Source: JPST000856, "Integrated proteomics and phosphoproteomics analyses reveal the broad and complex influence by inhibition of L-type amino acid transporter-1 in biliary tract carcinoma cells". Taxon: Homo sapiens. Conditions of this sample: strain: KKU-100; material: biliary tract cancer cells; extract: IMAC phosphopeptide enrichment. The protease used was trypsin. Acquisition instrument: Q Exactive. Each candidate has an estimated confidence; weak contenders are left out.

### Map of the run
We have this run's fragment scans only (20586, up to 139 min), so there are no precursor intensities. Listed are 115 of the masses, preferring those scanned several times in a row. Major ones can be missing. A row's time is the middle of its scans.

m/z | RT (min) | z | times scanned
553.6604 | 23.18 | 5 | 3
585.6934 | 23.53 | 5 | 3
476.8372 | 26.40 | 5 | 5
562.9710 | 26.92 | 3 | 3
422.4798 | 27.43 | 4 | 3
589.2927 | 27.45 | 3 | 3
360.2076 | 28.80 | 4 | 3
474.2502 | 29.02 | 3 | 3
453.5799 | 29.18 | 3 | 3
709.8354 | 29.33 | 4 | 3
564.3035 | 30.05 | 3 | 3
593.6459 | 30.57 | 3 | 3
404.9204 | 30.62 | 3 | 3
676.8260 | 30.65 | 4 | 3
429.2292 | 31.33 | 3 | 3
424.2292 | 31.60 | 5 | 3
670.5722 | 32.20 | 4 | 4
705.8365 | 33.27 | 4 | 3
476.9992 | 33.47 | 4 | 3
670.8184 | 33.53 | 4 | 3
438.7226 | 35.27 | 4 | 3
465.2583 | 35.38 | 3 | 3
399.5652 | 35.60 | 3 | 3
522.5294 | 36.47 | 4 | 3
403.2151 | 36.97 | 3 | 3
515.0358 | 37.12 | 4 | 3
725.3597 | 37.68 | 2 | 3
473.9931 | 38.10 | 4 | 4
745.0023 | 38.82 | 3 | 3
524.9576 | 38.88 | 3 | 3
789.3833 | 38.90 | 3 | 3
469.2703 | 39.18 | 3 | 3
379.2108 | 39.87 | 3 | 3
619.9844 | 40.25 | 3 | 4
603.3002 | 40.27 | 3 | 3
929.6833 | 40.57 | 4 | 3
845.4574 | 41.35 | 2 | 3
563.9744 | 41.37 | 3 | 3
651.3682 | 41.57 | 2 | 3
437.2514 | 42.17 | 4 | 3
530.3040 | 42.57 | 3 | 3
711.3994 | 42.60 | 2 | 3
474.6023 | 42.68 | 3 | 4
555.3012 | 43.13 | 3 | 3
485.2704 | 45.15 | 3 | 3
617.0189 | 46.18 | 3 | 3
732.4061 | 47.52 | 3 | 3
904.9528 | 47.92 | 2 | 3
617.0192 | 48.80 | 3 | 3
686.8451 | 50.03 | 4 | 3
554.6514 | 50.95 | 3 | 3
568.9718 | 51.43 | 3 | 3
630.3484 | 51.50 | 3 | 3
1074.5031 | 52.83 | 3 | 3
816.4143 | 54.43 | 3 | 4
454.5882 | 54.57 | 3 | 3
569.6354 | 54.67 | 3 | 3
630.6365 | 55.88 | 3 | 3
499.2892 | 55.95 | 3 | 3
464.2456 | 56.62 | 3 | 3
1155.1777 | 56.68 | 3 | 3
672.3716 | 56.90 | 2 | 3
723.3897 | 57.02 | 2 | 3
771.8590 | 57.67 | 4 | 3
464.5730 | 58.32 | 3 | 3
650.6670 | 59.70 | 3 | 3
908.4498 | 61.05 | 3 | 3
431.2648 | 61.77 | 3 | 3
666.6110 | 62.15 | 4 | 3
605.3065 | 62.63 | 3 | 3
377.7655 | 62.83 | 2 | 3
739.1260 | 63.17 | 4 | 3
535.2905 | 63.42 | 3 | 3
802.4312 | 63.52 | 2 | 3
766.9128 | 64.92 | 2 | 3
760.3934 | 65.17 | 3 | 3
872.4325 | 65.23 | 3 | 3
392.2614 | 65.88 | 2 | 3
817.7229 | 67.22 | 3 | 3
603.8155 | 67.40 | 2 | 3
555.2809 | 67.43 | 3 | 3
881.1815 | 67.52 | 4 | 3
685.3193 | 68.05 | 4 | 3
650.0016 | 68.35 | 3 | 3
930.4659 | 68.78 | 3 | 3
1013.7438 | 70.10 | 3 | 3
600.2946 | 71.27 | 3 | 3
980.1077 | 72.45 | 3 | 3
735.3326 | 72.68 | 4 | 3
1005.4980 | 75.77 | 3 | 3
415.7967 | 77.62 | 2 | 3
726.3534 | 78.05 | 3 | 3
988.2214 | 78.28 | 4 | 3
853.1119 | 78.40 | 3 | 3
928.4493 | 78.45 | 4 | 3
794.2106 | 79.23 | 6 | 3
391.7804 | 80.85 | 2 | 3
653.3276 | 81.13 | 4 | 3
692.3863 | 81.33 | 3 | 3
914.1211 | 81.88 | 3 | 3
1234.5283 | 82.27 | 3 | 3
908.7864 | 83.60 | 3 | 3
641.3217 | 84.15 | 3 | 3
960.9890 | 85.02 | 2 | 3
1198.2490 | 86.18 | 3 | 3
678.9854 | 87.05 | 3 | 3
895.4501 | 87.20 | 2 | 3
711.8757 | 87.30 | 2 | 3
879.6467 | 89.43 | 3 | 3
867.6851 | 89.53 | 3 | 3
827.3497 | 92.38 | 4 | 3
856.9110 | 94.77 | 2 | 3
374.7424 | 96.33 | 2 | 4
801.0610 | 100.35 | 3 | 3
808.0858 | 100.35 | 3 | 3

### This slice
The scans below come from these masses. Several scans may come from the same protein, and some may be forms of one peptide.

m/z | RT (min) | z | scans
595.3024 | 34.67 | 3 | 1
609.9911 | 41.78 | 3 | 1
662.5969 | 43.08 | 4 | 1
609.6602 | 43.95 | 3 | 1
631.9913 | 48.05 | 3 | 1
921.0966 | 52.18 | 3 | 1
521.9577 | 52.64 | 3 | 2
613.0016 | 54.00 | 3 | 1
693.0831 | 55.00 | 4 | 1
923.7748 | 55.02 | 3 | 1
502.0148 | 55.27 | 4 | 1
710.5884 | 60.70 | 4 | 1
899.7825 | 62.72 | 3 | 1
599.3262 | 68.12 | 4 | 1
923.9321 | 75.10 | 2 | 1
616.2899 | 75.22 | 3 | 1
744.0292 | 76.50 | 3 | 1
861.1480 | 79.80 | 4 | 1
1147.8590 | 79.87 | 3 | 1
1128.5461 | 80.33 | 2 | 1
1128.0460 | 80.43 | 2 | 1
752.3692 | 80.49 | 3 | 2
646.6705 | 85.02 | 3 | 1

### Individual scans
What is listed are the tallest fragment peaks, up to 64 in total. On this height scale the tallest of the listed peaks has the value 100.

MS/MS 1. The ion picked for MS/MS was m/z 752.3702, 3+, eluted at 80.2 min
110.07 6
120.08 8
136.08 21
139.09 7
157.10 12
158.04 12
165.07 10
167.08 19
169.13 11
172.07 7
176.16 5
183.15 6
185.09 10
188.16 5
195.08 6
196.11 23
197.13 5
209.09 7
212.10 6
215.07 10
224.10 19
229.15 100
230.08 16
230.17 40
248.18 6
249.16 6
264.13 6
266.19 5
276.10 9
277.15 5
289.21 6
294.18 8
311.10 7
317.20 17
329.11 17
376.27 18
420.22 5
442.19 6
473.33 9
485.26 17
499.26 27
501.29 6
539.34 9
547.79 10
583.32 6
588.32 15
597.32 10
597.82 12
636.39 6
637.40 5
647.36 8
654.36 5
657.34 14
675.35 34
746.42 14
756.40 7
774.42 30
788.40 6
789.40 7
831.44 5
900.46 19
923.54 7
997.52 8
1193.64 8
Sequences that fit:
#1 [TMT6plex]-SPSSSVGS[Phospho]PPVLYM[Oxidation]QPSPL [secure, 99%]
From: RNA polymerase I-specific transcription initiation factor RRN3 (RRN3, Q9NYV6)
Peak assignments: 136.08 -> imm(Y), 229.15 -> y2, 230.17 -> whole tag, 289.21 -> a1, 294.18 -> internal PPV, 317.20 -> b1, 501.29 -> b3, 588.32 -> b4, 647.36 -> a5, 657.34 -> b5-H2O, 675.35 -> b5, 746.42 -> a6, 756.40 -> b6-H2O, 774.42 -> b6, 831.44 -> b7, 900.46 -> b8-H3PO4, 997.52 -> b9-H3PO4, 1193.64 -> b11-H3PO4

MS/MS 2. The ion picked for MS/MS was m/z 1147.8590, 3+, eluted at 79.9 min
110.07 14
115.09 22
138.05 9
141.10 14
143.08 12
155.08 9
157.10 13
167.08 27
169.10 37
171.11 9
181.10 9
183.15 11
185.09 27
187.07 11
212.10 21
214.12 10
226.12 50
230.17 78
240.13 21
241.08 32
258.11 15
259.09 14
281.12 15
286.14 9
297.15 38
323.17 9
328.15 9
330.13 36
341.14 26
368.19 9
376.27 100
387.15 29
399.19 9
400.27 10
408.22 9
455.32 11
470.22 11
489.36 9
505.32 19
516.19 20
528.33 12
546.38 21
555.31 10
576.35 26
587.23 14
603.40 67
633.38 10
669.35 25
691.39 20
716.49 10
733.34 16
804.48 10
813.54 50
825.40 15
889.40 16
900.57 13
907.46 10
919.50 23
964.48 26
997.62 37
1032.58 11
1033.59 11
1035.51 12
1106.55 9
Sequences that fit:
#1 [TMT6plex]-M[Oxidation]QNNSS[Phospho]PSIS[Phospho]PNTSFTSDGSPSPLGGIK[TMT6plex] [outside chance, 25%]
#2 [TMT6plex]-M[Oxidation]QNNSS[Phospho]PSISPNTSFTSDGS[Phospho]PSPLGGIK[TMT6plex] [outside chance, 10%]
#3 [TMT6plex]-M[Oxidation]QNNS[Phospho]SPSIS[Phospho]PNTSFTSDGSPSPLGGIK[TMT6plex] [outside chance, 5%]
#4 [TMT6plex]-M[Oxidation]QNNSS[Phospho]PSISPNTSFTS[Phospho]DGSPSPLGGIK[TMT6plex] [outside chance, 5%]
From: 5'-3' exoribonuclease 2 (XRN2, Q9H0D6), if the peptide is right
Peak assignments (first sequence): 230.17 -> whole tag, 376.27 -> y1, 489.36 -> y2, 546.38 -> y3, 555.31 -> b3-CH4SO, 603.40 -> y4, 669.35 -> b4-CH4SO, 716.49 -> y5, 733.34 -> b4, 813.54 -> y6, 889.40 -> b6-H3PO4, 900.57 -> y7, 997.62 -> y8

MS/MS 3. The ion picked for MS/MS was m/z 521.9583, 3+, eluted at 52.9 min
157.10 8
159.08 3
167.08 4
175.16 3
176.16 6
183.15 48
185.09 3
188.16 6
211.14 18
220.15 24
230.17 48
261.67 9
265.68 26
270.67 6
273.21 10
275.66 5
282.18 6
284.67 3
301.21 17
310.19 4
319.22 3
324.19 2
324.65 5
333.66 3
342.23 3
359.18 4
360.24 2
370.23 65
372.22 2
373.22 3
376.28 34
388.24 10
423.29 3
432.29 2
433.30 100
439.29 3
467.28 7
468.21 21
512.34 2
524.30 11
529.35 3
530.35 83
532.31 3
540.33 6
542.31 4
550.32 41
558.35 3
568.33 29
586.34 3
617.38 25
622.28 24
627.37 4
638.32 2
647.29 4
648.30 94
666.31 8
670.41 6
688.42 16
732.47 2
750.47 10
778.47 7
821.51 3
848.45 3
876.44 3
Sequences that fit:
#1 [Acetyl]-LS[Phospho]EVLLVSAPGK[TMT6plex] [uncertain, 55%]
#2 [Acetyl]-LSEVLLVS[Phospho]APGK[TMT6plex] [outside chance, 35%]
From: Mevalonate kinase (MVK, Q03426)
Peak assignments (first sequence): 230.17 -> whole tag, 265.68 -> y3++, 376.28 -> y1, 433.30 -> y2, 512.34 -> y3-H2O, 530.35 -> y3, 670.41 -> y5-H2O, 688.42 -> y5, 778.47 -> b7-H3PO4, 848.45 -> a7, 876.44 -> b7

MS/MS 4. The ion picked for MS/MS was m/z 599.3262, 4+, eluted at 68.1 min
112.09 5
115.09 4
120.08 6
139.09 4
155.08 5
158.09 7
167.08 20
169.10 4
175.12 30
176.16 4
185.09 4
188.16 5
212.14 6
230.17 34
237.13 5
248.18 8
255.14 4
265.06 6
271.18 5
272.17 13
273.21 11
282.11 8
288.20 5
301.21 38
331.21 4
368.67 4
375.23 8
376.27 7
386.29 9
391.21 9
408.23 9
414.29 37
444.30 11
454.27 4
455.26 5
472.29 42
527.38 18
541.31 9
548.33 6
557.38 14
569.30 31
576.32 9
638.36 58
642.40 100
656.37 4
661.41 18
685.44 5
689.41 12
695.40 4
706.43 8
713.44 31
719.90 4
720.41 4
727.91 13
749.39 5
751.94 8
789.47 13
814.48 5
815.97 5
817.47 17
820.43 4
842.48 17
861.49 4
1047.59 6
Sequences that fit:
#1 [TMT6plex]-AILDAEPGPRPALQPS[Phospho]PSIR [secure, 99%]
From: TBC1 domain family member 10A (TBC1D10A, Q9BXI6)
Peak assignments: 112.09 -> imm(R-NH3), 155.08 -> internal PG, 158.09 -> y1-NH3, 167.08 -> internal PS-H2O, 169.10 -> internal PA, 175.12 -> y1, 185.09 -> internal PS, 230.17 -> whole tag, 265.06 -> internal PS[Phospho], 271.18 -> y2-NH3, 273.21 -> a1, 288.20 -> y2, 301.21 -> b1, 368.67 -> y6++, 375.23 -> y3, 386.29 -> a2, 408.23 -> internal PGPR, 414.29 -> b2, 454.27 -> y4-H2O, 455.26 -> y4-NH3, 472.29 -> y4, 527.38 -> b3, 541.31 -> y5-H3PO4, 576.32 -> internal PGPRPA, 638.36 -> y6-H3PO4, 642.40 -> b4, 685.44 -> a5, 713.44 -> b5, 727.91 -> y14-H3PO4++, 814.48 -> a6, 842.48 -> b6, 1047.59 -> y10-H3PO4

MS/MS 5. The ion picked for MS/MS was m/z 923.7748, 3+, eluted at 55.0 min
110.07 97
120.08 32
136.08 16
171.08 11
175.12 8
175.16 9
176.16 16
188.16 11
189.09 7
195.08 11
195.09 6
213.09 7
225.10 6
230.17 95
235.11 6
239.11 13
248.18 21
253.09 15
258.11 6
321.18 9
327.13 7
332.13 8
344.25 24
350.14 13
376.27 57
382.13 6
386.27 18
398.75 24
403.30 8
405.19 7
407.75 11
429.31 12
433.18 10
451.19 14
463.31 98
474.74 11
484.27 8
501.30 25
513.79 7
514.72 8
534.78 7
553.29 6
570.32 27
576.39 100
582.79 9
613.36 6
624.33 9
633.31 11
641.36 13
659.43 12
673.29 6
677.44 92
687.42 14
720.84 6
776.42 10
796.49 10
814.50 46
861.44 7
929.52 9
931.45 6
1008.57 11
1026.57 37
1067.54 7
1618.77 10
Sequences that fit:
#1 [TMT6plex]-RDS[Phospho]AYGSFSTSSSTPDHTLSK[TMT6plex] [probable, 95%]
From: Protein Shroom2 (SHROOM2, Q13796)
Peak assignments: 110.07 -> imm(H), 120.08 -> imm(F), 136.08 -> imm(Y), 171.08 -> internal ST-H2O, 189.09 -> internal ST, 213.09 -> internal PD, 225.10 -> internal DH-CO, 230.17 -> whole tag, 235.11 -> internal AY, 239.11 -> internal HT, 253.09 -> internal DH, 321.18 -> b4-H3PO4++, 350.14 -> internal PDH, 376.27 -> y1, 386.27 -> b1, 398.75 -> y5-H2O++, 407.75 -> y5++, 451.19 -> internal TPDH, 463.31 -> y2, 474.74 -> b7-H3PO4++, 484.27 -> b2-NH3, 501.30 -> b2, 513.79 -> y7++, 514.72 -> b7-H2O++, 570.32 -> b3-H3PO4, 576.39 -> y3, 641.36 -> b4-H3PO4, 659.43 -> y4-H2O, 677.44 -> y4, 796.49 -> y5-H2O, 814.50 -> y5, 861.44 -> b6-H3PO4, 929.52 -> y6, 1008.57 -> y7-H2O, 1026.57 -> y7

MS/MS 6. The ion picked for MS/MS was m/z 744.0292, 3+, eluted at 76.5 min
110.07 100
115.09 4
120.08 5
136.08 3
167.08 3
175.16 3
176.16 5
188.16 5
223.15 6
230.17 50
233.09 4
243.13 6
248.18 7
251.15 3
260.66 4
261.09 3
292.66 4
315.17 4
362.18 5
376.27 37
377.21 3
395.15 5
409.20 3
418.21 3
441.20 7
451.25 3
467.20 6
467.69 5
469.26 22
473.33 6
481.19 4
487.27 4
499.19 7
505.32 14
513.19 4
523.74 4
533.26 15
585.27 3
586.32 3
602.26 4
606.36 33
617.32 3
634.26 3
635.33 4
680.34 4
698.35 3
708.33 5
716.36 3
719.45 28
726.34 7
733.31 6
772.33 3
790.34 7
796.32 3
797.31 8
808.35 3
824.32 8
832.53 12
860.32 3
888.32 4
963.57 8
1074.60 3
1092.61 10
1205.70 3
Sequences that fit:
#1 [TMT6plex]-M[Oxidation]SS[Phospho]PC[Carbamidomethyl]HIEMILTEK[TMT6plex] [favoured, 80%]
#2 [TMT6plex]-M[Oxidation]S[Phospho]SPC[Carbamidomethyl]HIEMILTEK[TMT6plex] [outside chance, 20%]
From: Large ribosomal subunit protein uL22 (RPL17, P18621)
Peak assignments (first sequence): 110.07 -> imm(H), 223.15 -> internal HI-CO, 230.17 -> whole tag, 233.09 -> internal EM-CO, 243.13 -> internal IE, 251.15 -> internal HI, 261.09 -> internal EM, 376.27 -> y1, 377.21 -> b1, 395.15 -> internal PC[Carbamidomethyl]H, 505.32 -> y2, 513.19 -> b6++, 533.26 -> b3-H3PO4, 585.27 -> b8-H3PO4++, 606.36 -> y3, 634.26 -> b8++, 719.45 -> y4, 790.34 -> b5-H3PO4, 824.32 -> b5-CH4SO, 832.53 -> y5, 860.32 -> a5, 888.32 -> b5, 963.57 -> y6, 1074.60 -> y7-H2O, 1092.61 -> y7, 1205.70 -> y8

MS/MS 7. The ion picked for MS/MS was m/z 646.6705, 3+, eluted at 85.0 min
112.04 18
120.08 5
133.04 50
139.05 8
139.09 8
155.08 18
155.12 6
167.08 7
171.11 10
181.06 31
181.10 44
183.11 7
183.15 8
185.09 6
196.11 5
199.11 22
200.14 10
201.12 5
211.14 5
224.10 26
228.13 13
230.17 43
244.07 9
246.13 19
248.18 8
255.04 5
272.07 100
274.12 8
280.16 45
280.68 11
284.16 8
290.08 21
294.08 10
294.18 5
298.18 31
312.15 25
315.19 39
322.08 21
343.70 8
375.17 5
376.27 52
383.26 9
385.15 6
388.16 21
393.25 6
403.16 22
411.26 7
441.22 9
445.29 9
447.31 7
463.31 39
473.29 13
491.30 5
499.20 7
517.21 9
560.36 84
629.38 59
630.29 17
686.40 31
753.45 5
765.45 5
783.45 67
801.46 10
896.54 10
Sequences that fit: no reliable match

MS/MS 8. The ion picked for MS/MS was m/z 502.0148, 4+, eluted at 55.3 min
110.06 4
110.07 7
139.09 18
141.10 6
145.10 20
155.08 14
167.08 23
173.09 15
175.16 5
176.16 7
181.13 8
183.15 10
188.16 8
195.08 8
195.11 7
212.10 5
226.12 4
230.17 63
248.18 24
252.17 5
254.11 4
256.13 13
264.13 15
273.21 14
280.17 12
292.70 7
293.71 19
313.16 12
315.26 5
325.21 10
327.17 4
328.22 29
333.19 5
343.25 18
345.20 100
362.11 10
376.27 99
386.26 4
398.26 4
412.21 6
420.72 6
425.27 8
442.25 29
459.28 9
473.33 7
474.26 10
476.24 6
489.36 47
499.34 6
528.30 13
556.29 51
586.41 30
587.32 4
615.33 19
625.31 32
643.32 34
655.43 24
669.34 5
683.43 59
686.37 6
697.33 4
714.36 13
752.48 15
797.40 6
Sequences that fit:
#1 [TMT6plex]-DPNSATATAPPS[Phospho]PLK[TMT6plex] [secure, 99%]
From: Ras-responsive element-binding protein 1 (RREB1, Q92766)
Peak assignments: 145.10 -> internal AT-CO, 155.08 -> internal AT-H2O, 173.09 -> internal AT, 195.11 -> internal PP, 212.10 -> internal PN, 230.17 -> whole tag, 293.71 -> y3++, 328.22 -> y4-H3PO4++, 345.20 -> b1, 362.11 -> internal PPS[Phospho], 376.27 -> y1, 425.27 -> y6-H3PO4++, 442.25 -> b2, 474.26 -> y6++, 489.36 -> y2, 528.30 -> a3, 556.29 -> b3, 586.41 -> y3, 615.33 -> a4, 625.31 -> b4-H2O, 643.32 -> b4, 655.43 -> y4-H3PO4, 686.37 -> a5, 697.33 -> b5-NH3, 714.36 -> b5, 752.48 -> y5-H3PO4, 797.40 -> b6-H2O

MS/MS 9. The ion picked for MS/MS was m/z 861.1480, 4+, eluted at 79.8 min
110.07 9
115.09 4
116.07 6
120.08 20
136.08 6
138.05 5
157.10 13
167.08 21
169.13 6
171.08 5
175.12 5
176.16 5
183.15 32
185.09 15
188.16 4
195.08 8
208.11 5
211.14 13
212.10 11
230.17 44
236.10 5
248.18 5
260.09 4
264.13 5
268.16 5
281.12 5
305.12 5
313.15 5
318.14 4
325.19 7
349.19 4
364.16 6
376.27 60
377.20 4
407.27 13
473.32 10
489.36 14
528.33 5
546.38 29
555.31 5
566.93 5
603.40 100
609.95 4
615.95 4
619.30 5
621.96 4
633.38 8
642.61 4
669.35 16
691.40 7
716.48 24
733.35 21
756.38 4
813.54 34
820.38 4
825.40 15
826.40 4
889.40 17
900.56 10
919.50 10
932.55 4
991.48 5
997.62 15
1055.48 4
Sequences that fit:
#1 [TMT6plex]-M[Oxidation]QNNSS[Phospho]PSIS[Phospho]PNTSFTSDGSPSPLGGIK[TMT6plex] [outside chance, 30%]
#2 [TMT6plex]-M[Oxidation]QNNSS[Phospho]PSISPNTSFTSDGS[Phospho]PSPLGGIK[TMT6plex] [outside chance, 15%]
#3 [TMT6plex]-M[Oxidation]QNNSS[Phospho]PS[Phospho]ISPNTSFTSDGSPSPLGGIK[TMT6plex] [outside chance, 10%]
#4 [TMT6plex]-M[Oxidation]QNNSS[Phospho]PSISPNTS[Phospho]FTSDGSPSPLGGIK[TMT6plex] [outside chance, 5%]
From: 5'-3' exoribonuclease 2 (XRN2, Q9H0D6), if the peptide is right
Peak assignments (first sequence): 120.08 -> imm(F), 157.10 -> internal PS-CO, 167.08 -> internal PS-H2O, 183.15 -> internal PL-CO, 185.09 -> internal PS, 211.14 -> internal PL, 212.10 -> internal PN, 230.17 -> whole tag, 260.09 -> internal SDG, 268.16 -> internal PLG, 313.15 -> internal PNT, 325.19 -> internal PLGG, 376.27 -> y1, 377.20 -> b1, 407.27 -> y6++, 489.36 -> y2, 546.38 -> y3, 555.31 -> b3-CH4SO, 603.40 -> y4, 619.30 -> b3, 669.35 -> b4-CH4SO, 716.48 -> y5, 733.35 -> b4, 756.38 -> b5-CH4SO, 813.54 -> y6, 820.38 -> b5, 889.40 -> b6-H3PO4, 900.56 -> y7, 997.62 -> y8

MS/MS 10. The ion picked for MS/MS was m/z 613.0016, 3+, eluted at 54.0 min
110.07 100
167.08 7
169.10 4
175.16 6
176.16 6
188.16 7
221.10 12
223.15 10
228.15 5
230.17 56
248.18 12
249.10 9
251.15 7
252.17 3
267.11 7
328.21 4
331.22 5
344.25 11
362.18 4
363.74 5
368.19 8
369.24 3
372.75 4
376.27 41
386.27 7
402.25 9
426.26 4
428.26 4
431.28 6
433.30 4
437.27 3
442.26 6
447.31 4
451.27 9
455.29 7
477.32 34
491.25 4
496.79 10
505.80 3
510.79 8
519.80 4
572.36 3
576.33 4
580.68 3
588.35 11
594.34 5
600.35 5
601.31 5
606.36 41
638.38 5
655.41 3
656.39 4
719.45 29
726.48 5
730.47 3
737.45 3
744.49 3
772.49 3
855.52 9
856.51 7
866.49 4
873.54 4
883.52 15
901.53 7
Sequences that fit:
#1 [TMT6plex]-RS[Phospho]LSVEHLETK[TMT6plex] [probable, 85%]
#2 [TMT6plex]-RSLS[Phospho]VEHLETK[TMT6plex] [outside chance, 10%]
From: Tyrosine-protein phosphatase non-receptor type 3 (PTPN3, P26045)
Peak assignments (first sequence): 110.07 -> imm(H), 223.15 -> internal HL-CO, 228.15 -> b2-H3PO4++, 230.17 -> whole tag, 249.10 -> internal EH-H2O, 251.15 -> internal HL, 267.11 -> internal EH, 328.21 -> b4-H3PO4++, 368.19 -> b4-H2O++, 376.27 -> y1, 386.27 -> b1, 442.26 -> b6-H3PO4++, 455.29 -> b2-H3PO4, 477.32 -> y2, 491.25 -> b6++, 510.79 -> b7-H3PO4++, 588.35 -> y3-H2O, 606.36 -> y3, 655.41 -> b4-H3PO4, 719.45 -> y4, 856.51 -> y5, 883.52 -> b6-H3PO4

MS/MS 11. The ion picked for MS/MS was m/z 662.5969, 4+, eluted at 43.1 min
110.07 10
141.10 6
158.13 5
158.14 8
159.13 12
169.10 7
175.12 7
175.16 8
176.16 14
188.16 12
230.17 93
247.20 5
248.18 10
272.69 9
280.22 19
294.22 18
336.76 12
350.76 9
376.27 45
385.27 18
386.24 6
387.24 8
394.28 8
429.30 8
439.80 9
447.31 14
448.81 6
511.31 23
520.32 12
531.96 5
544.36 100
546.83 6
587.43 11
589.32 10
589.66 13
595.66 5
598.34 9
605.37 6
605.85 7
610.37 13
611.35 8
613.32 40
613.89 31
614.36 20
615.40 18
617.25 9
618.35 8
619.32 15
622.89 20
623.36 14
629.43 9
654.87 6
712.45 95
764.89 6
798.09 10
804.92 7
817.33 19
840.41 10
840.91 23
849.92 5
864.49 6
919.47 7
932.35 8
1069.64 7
Sequences that fit:
#1 [TMT6plex]-K[TMT6plex]LS[Phospho]HDAESEREDPAPAK[TMT6plex] [secure, 99%]
From: Ras-responsive element-binding protein 1 (RREB1, Q92766)
Peak assignments: 110.07 -> imm(H), 230.17 -> whole tag, 272.69 -> y3++, 294.22 -> b1++, 350.76 -> b2++, 376.27 -> y1, 385.27 -> b3-H3PO4++, 429.30 -> y2-H2O, 447.31 -> y2, 511.31 -> b5-H3PO4++, 544.36 -> y3, 546.83 -> b6-H3PO4++, 587.43 -> b1, 611.35 -> b7-H3PO4++, 615.40 -> y4, 654.87 -> b8-H3PO4++, 712.45 -> y5, 764.89 -> y12++, 919.47 -> b12-H3PO4++

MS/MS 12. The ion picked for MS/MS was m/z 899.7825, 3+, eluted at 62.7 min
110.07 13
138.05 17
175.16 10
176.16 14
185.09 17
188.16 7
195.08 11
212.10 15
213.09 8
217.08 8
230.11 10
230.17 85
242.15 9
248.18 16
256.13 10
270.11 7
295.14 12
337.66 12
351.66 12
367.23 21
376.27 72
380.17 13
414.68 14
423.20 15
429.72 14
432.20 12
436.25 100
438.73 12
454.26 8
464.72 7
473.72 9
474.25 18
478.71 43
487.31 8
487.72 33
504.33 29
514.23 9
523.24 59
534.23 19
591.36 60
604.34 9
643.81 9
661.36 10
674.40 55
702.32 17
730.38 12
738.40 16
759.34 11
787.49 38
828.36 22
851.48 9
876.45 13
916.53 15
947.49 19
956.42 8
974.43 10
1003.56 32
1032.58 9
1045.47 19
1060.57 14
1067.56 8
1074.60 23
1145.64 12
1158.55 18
Sequences that fit:
#1 [TMT6plex]-HS[Phospho]PAGSQALQTTAASELM[Oxidation]SQK[TMT6plex] [secure, 99%]
From: NF-X1-type zinc finger protein NFXL1 (NFXL1, Q6ZNB6)
Peak assignments: 110.07 -> imm(H), 212.10 -> internal QT-H2O, 217.08 -> internal SE, 230.11 -> internal QT, 230.17 -> whole tag, 242.15 -> internal LQ, 351.66 -> b4++, 367.23 -> b1, 376.27 -> y1, 380.17 -> b5++, 414.68 -> b6-H2O++, 436.25 -> b2-H3PO4, 438.73 -> b7-H3PO4++, 474.25 -> b8-H3PO4++, 478.71 -> b7-H2O++, 487.31 -> y2-NH3, 487.72 -> b7++, 504.33 -> y2, 514.23 -> b8-H2O++, 523.24 -> b8++, 534.23 -> b2, 591.36 -> y3, 604.34 -> b4-H3PO4, 643.81 -> b10++, 661.36 -> b5-H3PO4, 674.40 -> y4-CH4SO, 702.32 -> b4, 738.40 -> y4, 759.34 -> b5, 787.49 -> y5-CH4SO, 828.36 -> b6-H2O, 851.48 -> y5, 876.45 -> b7-H3PO4, 916.53 -> y6-CH4SO, 947.49 -> b8-H3PO4, 956.42 -> b7-H2O, 974.43 -> b7, 1003.56 -> y7-CH4SO, 1045.47 -> b8, 1060.57 -> b9-H3PO4, 1067.56 -> y7, 1074.60 -> y8-CH4SO, 1145.64 -> y9-CH4SO, 1158.55 -> b9

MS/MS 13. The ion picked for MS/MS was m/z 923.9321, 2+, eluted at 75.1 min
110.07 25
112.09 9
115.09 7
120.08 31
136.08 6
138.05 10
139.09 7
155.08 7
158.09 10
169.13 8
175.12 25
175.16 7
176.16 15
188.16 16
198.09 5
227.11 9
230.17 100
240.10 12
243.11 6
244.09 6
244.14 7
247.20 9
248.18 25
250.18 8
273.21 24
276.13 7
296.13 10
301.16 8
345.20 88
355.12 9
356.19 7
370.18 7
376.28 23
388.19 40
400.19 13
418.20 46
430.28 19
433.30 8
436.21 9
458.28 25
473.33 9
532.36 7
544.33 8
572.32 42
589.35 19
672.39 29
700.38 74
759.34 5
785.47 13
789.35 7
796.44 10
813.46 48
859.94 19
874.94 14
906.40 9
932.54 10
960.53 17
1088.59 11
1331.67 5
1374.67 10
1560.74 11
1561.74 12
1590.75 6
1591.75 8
Sequences that fit:
#1 [TMT6plex]-DLNQLFQQDSSS[Phospho]R [favoured, 80%]
#2 [TMT6plex]-DLNQLFQQDSS[Phospho]SR [outside chance, 10%]
#3 [TMT6plex]-DLNQLFQQDS[Phospho]SSR [outside chance, 5%]
From: ELKS/Rab6-interacting/CAST family member 1 (ERC1, Q8IUD2)
Peak assignments (first sequence): 112.09 -> imm(R-NH3), 120.08 -> imm(F), 158.09 -> y1-NH3, 175.12 -> y1, 230.17 -> whole tag, 243.11 -> internal NQ, 244.09 -> internal QD, 244.14 -> y2-H3PO4, 276.13 -> internal FQ, 345.20 -> b1, 356.19 -> internal LNQ, 418.20 -> y4-H3PO4, 430.28 -> a2, 458.28 -> b2, 544.33 -> a3, 572.32 -> b3, 672.39 -> a4, 700.38 -> b4, 785.47 -> a5, 789.35 -> y7-H3PO4, 796.44 -> b5-NH3, 813.46 -> b5, 874.94 -> parent-H3PO4++, 932.54 -> a6, 960.53 -> b6, 1088.59 -> b7, 1331.67 -> b9

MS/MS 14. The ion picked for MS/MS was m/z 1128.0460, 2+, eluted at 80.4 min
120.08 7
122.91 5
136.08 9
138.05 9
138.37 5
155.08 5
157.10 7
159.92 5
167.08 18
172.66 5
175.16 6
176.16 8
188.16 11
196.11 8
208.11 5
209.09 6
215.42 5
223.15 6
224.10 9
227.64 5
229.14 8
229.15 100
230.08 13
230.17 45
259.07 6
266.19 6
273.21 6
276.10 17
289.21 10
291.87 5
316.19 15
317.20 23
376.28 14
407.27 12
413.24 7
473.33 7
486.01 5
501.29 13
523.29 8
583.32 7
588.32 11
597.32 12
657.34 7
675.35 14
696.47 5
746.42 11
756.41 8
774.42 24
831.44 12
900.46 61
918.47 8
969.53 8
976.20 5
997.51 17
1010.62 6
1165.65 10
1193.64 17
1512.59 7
The same neutral mass as scan 1, in a different charge state and at about the same time. Shared peaks include that scan's b1, b3, b4, b5, b6, b7 and y2.
Sequences that fit:
#1 [TMT6plex]-SPSSSVGS[Phospho]PPVLYM[Oxidation]QPSPL [secure, 99%]
From: RNA polymerase I-specific transcription initiation factor RRN3 (RRN3, Q9NYV6)
Peak assignments: 136.08 -> imm(Y), 157.10 -> internal VG, 229.15 -> y2, 230.17 -> whole tag, 276.10 -> internal M[Oxidation]Q, 289.21 -> a1, 316.19 -> y3, 317.20 -> b1, 407.27 -> internal PPVL, 413.24 -> y4, 501.29 -> b3, 523.29 -> y5-H2O, 588.32 -> b4, 657.34 -> b5-H2O, 675.35 -> b5, 746.42 -> a6, 756.41 -> b6-H2O, 774.42 -> b6, 831.44 -> b7, 900.46 -> b8-H3PO4, 997.51 -> b9-H3PO4, 1193.64 -> b11-H3PO4

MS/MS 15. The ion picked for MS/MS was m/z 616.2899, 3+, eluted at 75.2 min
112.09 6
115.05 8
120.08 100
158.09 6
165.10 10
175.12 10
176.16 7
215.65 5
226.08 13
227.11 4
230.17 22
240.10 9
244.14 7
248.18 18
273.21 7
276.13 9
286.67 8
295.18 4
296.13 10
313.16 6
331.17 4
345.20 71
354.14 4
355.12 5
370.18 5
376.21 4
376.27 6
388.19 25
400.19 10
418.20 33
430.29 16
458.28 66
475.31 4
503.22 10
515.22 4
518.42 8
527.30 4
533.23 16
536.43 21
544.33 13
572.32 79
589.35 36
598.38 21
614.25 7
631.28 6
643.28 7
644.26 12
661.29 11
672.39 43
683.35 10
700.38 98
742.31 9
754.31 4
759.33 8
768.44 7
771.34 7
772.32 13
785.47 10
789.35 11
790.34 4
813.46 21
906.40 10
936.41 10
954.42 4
Sequences that fit:
#1 [TMT6plex]-DLNQLFQQDSSS[Phospho]R [favoured, 65%]
#2 [TMT6plex]-DLNQLFQQDSS[Phospho]SR [outside chance, 15%]
#3 [TMT6plex]-DLNQLFQQDS[Phospho]SSR [outside chance, 15%]
From: ELKS/Rab6-interacting/CAST family member 1 (ERC1, Q8IUD2)
Peak assignments (first sequence): 112.09 -> imm(R-NH3), 120.08 -> imm(F), 158.09 -> y1-NH3, 175.12 -> y1, 230.17 -> whole tag, 244.14 -> y2-H3PO4, 276.13 -> internal FQ, 331.17 -> y3-H3PO4, 345.20 -> b1, 418.20 -> y4-H3PO4, 430.29 -> a2, 458.28 -> b2, 533.23 -> y5-H3PO4, 544.33 -> a3, 572.32 -> b3, 661.29 -> y6-H3PO4, 672.39 -> a4, 683.35 -> b4-NH3, 700.38 -> b4, 785.47 -> a5, 789.35 -> y7-H3PO4, 813.46 -> b5, 936.41 -> y8-H3PO4

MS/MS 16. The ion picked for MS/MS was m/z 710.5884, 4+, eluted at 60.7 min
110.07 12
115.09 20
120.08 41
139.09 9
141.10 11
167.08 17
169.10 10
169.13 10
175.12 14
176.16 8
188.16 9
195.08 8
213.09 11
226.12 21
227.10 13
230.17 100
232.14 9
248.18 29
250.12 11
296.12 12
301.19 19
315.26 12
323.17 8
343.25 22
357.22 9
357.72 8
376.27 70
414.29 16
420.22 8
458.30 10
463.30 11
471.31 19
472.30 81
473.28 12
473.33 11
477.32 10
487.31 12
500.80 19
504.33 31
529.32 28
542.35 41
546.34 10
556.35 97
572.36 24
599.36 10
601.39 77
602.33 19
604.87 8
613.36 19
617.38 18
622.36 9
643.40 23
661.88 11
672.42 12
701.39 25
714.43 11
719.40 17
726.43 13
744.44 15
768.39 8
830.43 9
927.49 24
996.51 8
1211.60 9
Sequences that fit:
#1 [TMT6plex]-LQTATM[Oxidation]ETSRS[Phospho]PS[Phospho]PQFAPQK[TMT6plex] [uncertain, 45%]
#2 [TMT6plex]-LQTATM[Oxidation]ETS[Phospho]RSPS[Phospho]PQFAPQK[TMT6plex] [outside chance, 10%]
#3 [TMT6plex]-LQTATM[Oxidation]ET[Phospho]SRSPS[Phospho]PQFAPQK[TMT6plex] [outside chance, 10%]
#4 [TMT6plex]-LQTATM[Oxidation]ETS[Phospho]RS[Phospho]PSPQFAPQK[TMT6plex] [outside chance, 10%]
From: Protein Shroom2 (SHROOM2, Q13796), if the peptide is right
Peak assignments (first sequence): 120.08 -> imm(F), 230.17 -> whole tag, 301.19 -> y3++, 315.26 -> a1, 343.25 -> b1, 376.27 -> y1, 471.31 -> b2, 487.31 -> y2-NH3, 504.33 -> y2, 572.36 -> b3, 601.39 -> y3, 643.40 -> b4, 672.42 -> y4, 726.43 -> b5-H2O, 744.44 -> b5, 1211.60 -> y8

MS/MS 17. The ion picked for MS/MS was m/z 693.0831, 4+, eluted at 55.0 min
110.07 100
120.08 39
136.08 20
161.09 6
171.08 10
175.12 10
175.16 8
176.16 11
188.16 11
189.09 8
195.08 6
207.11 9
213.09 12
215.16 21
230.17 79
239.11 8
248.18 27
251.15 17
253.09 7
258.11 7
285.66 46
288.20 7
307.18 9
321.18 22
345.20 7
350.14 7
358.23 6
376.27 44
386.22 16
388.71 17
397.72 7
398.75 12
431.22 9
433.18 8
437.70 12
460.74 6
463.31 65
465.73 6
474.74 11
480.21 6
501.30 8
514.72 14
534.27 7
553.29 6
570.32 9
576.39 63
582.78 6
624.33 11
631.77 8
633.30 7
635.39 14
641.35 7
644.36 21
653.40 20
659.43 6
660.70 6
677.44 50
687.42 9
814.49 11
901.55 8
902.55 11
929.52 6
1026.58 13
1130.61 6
The same neutral mass as scan 5, in a different charge state and at about the same time. Recurring here: scan 5's b2, y1, y2, y3, y4, y5, y6 and y7.
Sequences that fit:
#1 [TMT6plex]-RDS[Phospho]AYGSFSTSSSTPDHTLSK[TMT6plex] [secure, 99%]
From: Protein Shroom2 (SHROOM2, Q13796)
Peak assignments: 110.07 -> imm(H), 120.08 -> imm(F), 136.08 -> imm(Y), 161.09 -> internal ST-CO, 171.08 -> internal ST-H2O, 189.09 -> internal ST, 213.09 -> internal PD, 230.17 -> whole tag, 239.11 -> internal HT, 251.15 -> b2++, 253.09 -> internal DH, 285.66 -> b3-H3PO4++, 321.18 -> b4-H3PO4++, 350.14 -> internal PDH, 376.27 -> y1, 398.75 -> y5-H2O++, 431.22 -> b6-H3PO4++, 463.31 -> y2, 474.74 -> b7-H3PO4++, 480.21 -> b6++, 501.30 -> b2, 514.72 -> b7-H2O++, 570.32 -> b3-H3PO4, 576.39 -> y3, 631.77 -> b9-H2O++, 641.35 -> b4-H3PO4, 659.43 -> y4-H2O, 677.44 -> y4, 814.49 -> y5, 929.52 -> y6, 1026.58 -> y7

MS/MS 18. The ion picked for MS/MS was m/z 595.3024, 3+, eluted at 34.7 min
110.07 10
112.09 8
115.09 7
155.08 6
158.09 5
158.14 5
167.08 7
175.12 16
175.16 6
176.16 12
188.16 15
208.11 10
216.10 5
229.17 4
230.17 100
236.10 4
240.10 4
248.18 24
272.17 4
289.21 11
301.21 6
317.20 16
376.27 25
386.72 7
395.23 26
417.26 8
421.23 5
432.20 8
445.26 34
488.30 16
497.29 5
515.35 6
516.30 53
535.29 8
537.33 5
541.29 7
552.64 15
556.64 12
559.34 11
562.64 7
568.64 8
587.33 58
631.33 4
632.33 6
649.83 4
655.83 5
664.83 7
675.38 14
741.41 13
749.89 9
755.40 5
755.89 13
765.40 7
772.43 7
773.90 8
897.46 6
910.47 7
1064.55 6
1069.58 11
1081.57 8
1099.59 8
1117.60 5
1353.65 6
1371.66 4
Sequences that fit:
#1 [TMT6plex]-SQNGRLY[Phospho]S[Phospho]IK[TMT6plex] [probable, 90%]
From: Angiopoietin-related protein 3 (ANGPTL3, Q9Y5C1)
Peak assignments: 112.09 -> imm(R-NH3), 230.17 -> whole tag, 289.21 -> a1, 317.20 -> b1, 376.27 -> y1, 386.72 -> b5++, 417.26 -> a2, 445.26 -> b2, 541.29 -> b3-H2O, 562.64 -> parent-H3PO4+++, 655.83 -> b9-H3PO4++, 755.40 -> b5-NH3

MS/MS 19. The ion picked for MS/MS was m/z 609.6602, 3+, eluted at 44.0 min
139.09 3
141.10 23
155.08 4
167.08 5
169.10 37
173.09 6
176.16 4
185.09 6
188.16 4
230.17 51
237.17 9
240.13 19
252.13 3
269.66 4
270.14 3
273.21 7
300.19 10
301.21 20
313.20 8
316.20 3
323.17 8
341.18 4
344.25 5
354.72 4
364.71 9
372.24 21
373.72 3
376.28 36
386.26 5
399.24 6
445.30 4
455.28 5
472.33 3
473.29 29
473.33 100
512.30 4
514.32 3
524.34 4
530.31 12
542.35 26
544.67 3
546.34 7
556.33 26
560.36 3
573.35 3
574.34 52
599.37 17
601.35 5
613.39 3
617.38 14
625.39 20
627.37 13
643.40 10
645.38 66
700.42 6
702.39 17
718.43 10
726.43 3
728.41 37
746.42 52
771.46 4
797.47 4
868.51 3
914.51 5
Sequences that fit:
#1 [TMT6plex]-AATTATPAATTS[Phospho]PK[TMT6plex] [uncertain, 50%]
#2 [TMT6plex]-AATTATPAATT[Phospho]SPK[TMT6plex] [outside chance, 30%]
#3 [TMT6plex]-AATTATPAAT[Phospho]TSPK[TMT6plex] [outside chance, 20%]
From: Ras-responsive element-binding protein 1 (RREB1, Q92766)
Peak assignments (first sequence): 141.10 -> internal PA-CO, 155.08 -> internal AT-H2O, 169.10 -> internal PA, 173.09 -> internal AT, 230.17 -> whole tag, 237.17 -> y2++, 240.13 -> internal PAA, 252.13 -> internal ATP-H2O, 270.14 -> internal ATP, 273.21 -> a1, 301.21 -> b1, 341.18 -> internal ATPA, 344.25 -> a2, 372.24 -> b2, 376.28 -> y1, 445.30 -> a3, 455.28 -> b3-H2O, 473.29 -> b3, 473.33 -> y2, 542.35 -> y3-H3PO4, 546.34 -> a4, 556.33 -> b4-H2O, 574.34 -> b4, 617.38 -> a5, 627.37 -> b5-H2O, 643.40 -> y4-H3PO4, 645.38 -> b5, 718.43 -> a6, 728.41 -> b6-H2O, 746.42 -> b6, 914.51 -> b8

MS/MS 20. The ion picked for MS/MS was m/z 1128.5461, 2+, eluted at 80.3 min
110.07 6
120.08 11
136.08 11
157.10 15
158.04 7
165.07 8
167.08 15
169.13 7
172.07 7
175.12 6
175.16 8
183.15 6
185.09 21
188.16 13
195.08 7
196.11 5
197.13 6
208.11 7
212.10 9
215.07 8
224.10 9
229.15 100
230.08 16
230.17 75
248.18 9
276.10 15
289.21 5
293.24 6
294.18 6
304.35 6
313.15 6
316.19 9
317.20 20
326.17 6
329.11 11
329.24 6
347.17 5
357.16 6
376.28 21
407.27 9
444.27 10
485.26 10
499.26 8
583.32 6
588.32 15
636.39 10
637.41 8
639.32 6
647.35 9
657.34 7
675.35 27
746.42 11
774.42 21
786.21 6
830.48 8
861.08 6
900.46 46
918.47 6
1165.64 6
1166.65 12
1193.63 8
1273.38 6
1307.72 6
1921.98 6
Sequences that fit:
#1 [TMT6plex]-SPSSSVGS[Phospho]PPVLYM[Oxidation]QPSPL at M+1 [favoured, 70%]
#2 [TMT6plex]-SPSSSVGSPPVLYM[Oxidation]QPS[Phospho]PL at M+1 [outside chance, 10%]
From: RNA polymerase I-specific transcription initiation factor RRN3 (RRN3, Q9NYV6)
Peak assignments (first sequence): 136.08 -> imm(Y), 229.15 -> y2, 230.17 -> whole tag, 289.21 -> a1, 294.18 -> internal PPV, 313.15 -> internal QPS, 316.19 -> y3, 317.20 -> b1, 407.27 -> internal PPVL, 588.32 -> b4, 647.35 -> a5, 657.34 -> b5-H2O, 675.35 -> b5, 746.42 -> a6, 774.42 -> b6, 900.46 -> b8-H3PO4, 1193.63 -> b11-H3PO4

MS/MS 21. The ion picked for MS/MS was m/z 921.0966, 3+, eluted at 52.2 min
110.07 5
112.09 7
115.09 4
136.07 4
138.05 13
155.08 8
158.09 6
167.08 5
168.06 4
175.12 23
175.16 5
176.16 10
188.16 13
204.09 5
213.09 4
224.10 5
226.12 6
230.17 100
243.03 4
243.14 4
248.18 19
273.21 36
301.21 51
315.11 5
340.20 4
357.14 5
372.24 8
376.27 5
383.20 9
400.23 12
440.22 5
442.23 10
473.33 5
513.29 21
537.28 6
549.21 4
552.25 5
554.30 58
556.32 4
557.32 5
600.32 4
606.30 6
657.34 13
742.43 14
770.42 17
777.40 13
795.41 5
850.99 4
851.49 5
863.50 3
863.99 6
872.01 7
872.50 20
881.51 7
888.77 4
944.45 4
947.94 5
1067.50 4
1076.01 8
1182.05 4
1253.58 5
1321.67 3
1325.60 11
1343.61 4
Sequences that fit:
#1 [TMT6plex]-APDSGLPSGGGGRPGC[Carbamidomethyl]AYPGS[Phospho]PGPGAR [favoured, 70%]
#2 [TMT6plex]-APDSGLPS[Phospho]GGGGRPGC[Carbamidomethyl]AYPGSPGPGAR [outside chance, 20%]
From: F-box only protein 46 (FBXO46, Q6PJ61)
Peak assignments (first sequence): 112.09 -> imm(R-NH3), 136.07 -> imm(Y), 155.08 -> internal PG, 158.09 -> y1-NH3, 175.12 -> y1, 213.09 -> internal PD, 226.12 -> internal PGA, 230.17 -> whole tag, 273.21 -> a1, 301.21 -> b1, 315.11 -> internal PGC[Carbamidomethyl], 357.14 -> internal PDSG, 383.20 -> y4-NH3, 400.23 -> y4, 440.22 -> y5-NH3, 513.29 -> b3, 537.28 -> y6-NH3, 549.21 -> internal PGC[Carbamidomethyl]AY, 554.30 -> y6, 600.32 -> b4, 657.34 -> b5, 742.43 -> a6, 770.42 -> b6, 777.40 -> y9-H3PO4, 1076.01 -> y24-H3PO4++, 1182.05 -> y26-H3PO4++, 1321.67 -> b13-NH3, 1325.60 -> y14-H3PO4

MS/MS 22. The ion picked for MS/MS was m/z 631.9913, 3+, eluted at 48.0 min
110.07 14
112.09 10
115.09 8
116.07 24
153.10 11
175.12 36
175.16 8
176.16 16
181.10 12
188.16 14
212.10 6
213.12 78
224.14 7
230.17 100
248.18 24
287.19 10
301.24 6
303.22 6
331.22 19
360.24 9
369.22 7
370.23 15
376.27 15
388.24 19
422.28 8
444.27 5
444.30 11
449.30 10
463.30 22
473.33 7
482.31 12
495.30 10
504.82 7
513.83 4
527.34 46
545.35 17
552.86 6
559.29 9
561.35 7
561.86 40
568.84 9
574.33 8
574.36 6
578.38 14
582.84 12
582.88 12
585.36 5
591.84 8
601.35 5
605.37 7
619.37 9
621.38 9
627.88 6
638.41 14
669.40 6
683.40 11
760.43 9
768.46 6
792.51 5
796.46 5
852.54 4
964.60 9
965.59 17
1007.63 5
Sequences that fit:
#1 [TMT6plex]-GTPM[Oxidation]K[TMT6plex]PNTQAT[Phospho]PP [probable, 85%]
#2 [TMT6plex]-GTPM[Oxidation]K[TMT6plex]PNT[Phospho]QATPP [outside chance, 15%]
From: Intercellular adhesion molecule 1 (ICAM1, P05362)
Peak assignments (first sequence): 116.07 -> y1, 213.12 -> y2, 230.17 -> whole tag, 287.19 -> b1, 360.24 -> a2, 370.23 -> b2-H2O, 388.24 -> b2, 495.30 -> b5++

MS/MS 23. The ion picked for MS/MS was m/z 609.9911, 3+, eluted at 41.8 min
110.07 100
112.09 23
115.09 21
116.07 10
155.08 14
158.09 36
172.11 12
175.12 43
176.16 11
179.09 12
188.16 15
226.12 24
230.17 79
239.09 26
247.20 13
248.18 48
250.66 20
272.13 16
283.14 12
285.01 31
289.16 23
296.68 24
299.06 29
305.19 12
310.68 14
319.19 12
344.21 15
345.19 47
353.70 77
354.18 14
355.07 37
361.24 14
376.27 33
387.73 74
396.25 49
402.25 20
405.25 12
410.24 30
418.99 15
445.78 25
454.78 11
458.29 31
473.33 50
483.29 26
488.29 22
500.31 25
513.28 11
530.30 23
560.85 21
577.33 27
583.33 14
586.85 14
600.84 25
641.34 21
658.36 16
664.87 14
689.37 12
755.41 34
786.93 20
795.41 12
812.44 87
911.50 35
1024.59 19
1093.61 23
Sequences that fit:
#1 [TMT6plex]-NRHS[Phospho]LVGPQQLGGR [secure, 99%]
From: SH3KBP1-binding protein 1 (SHKBP1, Q8TBC3)
Peak assignments: 110.07 -> imm(H), 112.09 -> imm(R-NH3), 155.08 -> internal GP, 158.09 -> y1-NH3, 175.12 -> y1, 226.12 -> internal PQ, 230.17 -> whole tag, 250.66 -> b2++, 272.13 -> y3-NH3, 283.14 -> internal GPQ, 289.16 -> y3, 310.68 -> b3-NH3++, 319.19 -> b3++, 344.21 -> b1, 353.70 -> b4-H3PO4++, 354.18 -> internal PQQ, 402.25 -> y4, 410.24 -> b5-H3PO4++, 483.29 -> b2-NH3, 488.29 -> b7-H3PO4++, 500.31 -> b2, 513.28 -> y5-NH3, 530.30 -> y5, 577.33 -> parent-H3PO4+++, 600.84 -> b9-H3PO4++, 641.34 -> y6-NH3, 658.36 -> y6, 664.87 -> b10-H3PO4++, 755.41 -> y7, 795.41 -> y8-NH3, 812.44 -> y8, 911.50 -> y9, 1024.59 -> y10, 1093.61 -> y11-H3PO4

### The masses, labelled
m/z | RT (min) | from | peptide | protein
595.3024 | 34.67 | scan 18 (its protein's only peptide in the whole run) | [TMT6plex]-SQNGRLY[Phospho]S[Phospho]IK[TMT6plex] | ANGPTL3 (rests on one peptide)
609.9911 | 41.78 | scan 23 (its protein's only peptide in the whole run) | [TMT6plex]-NRHS[Phospho]LVGPQQLGGR | SHKBP1 (rests on one peptide)
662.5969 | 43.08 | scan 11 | [TMT6plex]-K[TMT6plex]LS[Phospho]HDAESEREDPAPAK[TMT6plex] | RREB1
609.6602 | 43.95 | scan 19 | [TMT6plex]-AATTATPAATTS[Phospho]PK[TMT6plex] (site uncertain) | RREB1
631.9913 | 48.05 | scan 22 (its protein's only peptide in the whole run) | [TMT6plex]-GTPM[Oxidation]K[TMT6plex]PNTQAT[Phospho]PP (site uncertain) | ICAM1 (rests on one peptide)
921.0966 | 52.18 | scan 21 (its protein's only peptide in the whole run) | [TMT6plex]-APDSGLPSGGGGRPGC[Carbamidomethyl]AYPGS[Phospho]PGPGAR (site uncertain) | FBXO46 (rests on one peptide)
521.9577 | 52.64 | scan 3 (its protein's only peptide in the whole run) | [Acetyl]-LS[Phospho]EVLLVSAPGK[TMT6plex] (site uncertain) | MVK (rests on one peptide)
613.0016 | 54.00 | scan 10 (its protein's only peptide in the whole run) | [TMT6plex]-RS[Phospho]LSVEHLETK[TMT6plex] (site uncertain) | PTPN3 (rests on one peptide)
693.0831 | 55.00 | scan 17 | [TMT6plex]-RDS[Phospho]AYGSFSTSSSTPDHTLSK[TMT6plex] | SHROOM2
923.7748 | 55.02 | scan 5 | [TMT6plex]-RDS[Phospho]AYGSFSTSSSTPDHTLSK[TMT6plex] | SHROOM2
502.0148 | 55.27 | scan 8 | [TMT6plex]-DPNSATATAPPS[Phospho]PLK[TMT6plex] | RREB1
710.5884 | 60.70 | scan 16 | [TMT6plex]-LQTATM[Oxidation]ETSRS[Phospho]PS[Phospho]PQFAPQK[TMT6plex] (only a guess) | SHROOM2, if the peptide is right
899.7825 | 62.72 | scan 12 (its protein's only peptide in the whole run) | [TMT6plex]-HS[Phospho]PAGSQALQTTAASELM[Oxidation]SQK[TMT6plex] | NFXL1 (rests on one peptide)
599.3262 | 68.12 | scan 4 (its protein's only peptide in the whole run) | [TMT6plex]-AILDAEPGPRPALQPS[Phospho]PSIR | TBC1D10A (rests on one peptide)
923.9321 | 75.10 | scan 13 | [TMT6plex]-DLNQLFQQDSSS[Phospho]R (site uncertain) | ERC1
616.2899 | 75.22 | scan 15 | [TMT6plex]-DLNQLFQQDSSS[Phospho]R (site uncertain) | ERC1
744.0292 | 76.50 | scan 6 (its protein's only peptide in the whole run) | [TMT6plex]-M[Oxidation]SS[Phospho]PC[Carbamidomethyl]HIEMILTEK[TMT6plex] (site uncertain) | RPL17 (rests on one peptide)
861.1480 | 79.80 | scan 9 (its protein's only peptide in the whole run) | [TMT6plex]-M[Oxidation]QNNSS[Phospho]PSIS[Phospho]PNTSFTSDGSPSPLGGIK[TMT6plex] (only a guess) | XRN2, if the peptide is right (rests on one peptide)
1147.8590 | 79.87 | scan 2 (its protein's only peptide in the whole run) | [TMT6plex]-M[Oxidation]QNNSS[Phospho]PSIS[Phospho]PNTSFTSDGSPSPLGGIK[TMT6plex] (only a guess) | XRN2, if the peptide is right (rests on one peptide)
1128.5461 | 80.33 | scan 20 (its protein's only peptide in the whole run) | [TMT6plex]-SPSSSVGS[Phospho]PPVLYM[Oxidation]QPSPL at M+1 (site uncertain) | RRN3 (rests on one peptide)
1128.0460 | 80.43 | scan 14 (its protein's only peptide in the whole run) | [TMT6plex]-SPSSSVGS[Phospho]PPVLYM[Oxidation]QPSPL | RRN3 (rests on one peptide)
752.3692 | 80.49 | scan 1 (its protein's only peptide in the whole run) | [TMT6plex]-SPSSSVGS[Phospho]PPVLYM[Oxidation]QPSPL | RRN3 (rests on one peptide)
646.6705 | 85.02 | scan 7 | unknown | -

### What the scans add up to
- Scans 8, 11 and 19: 3 peptides of Ras-responsive element-binding protein 1 (RREB1, Q92766). These scans cover residues 150-164, 173-189 and 1111-1124 of its 1687 residues.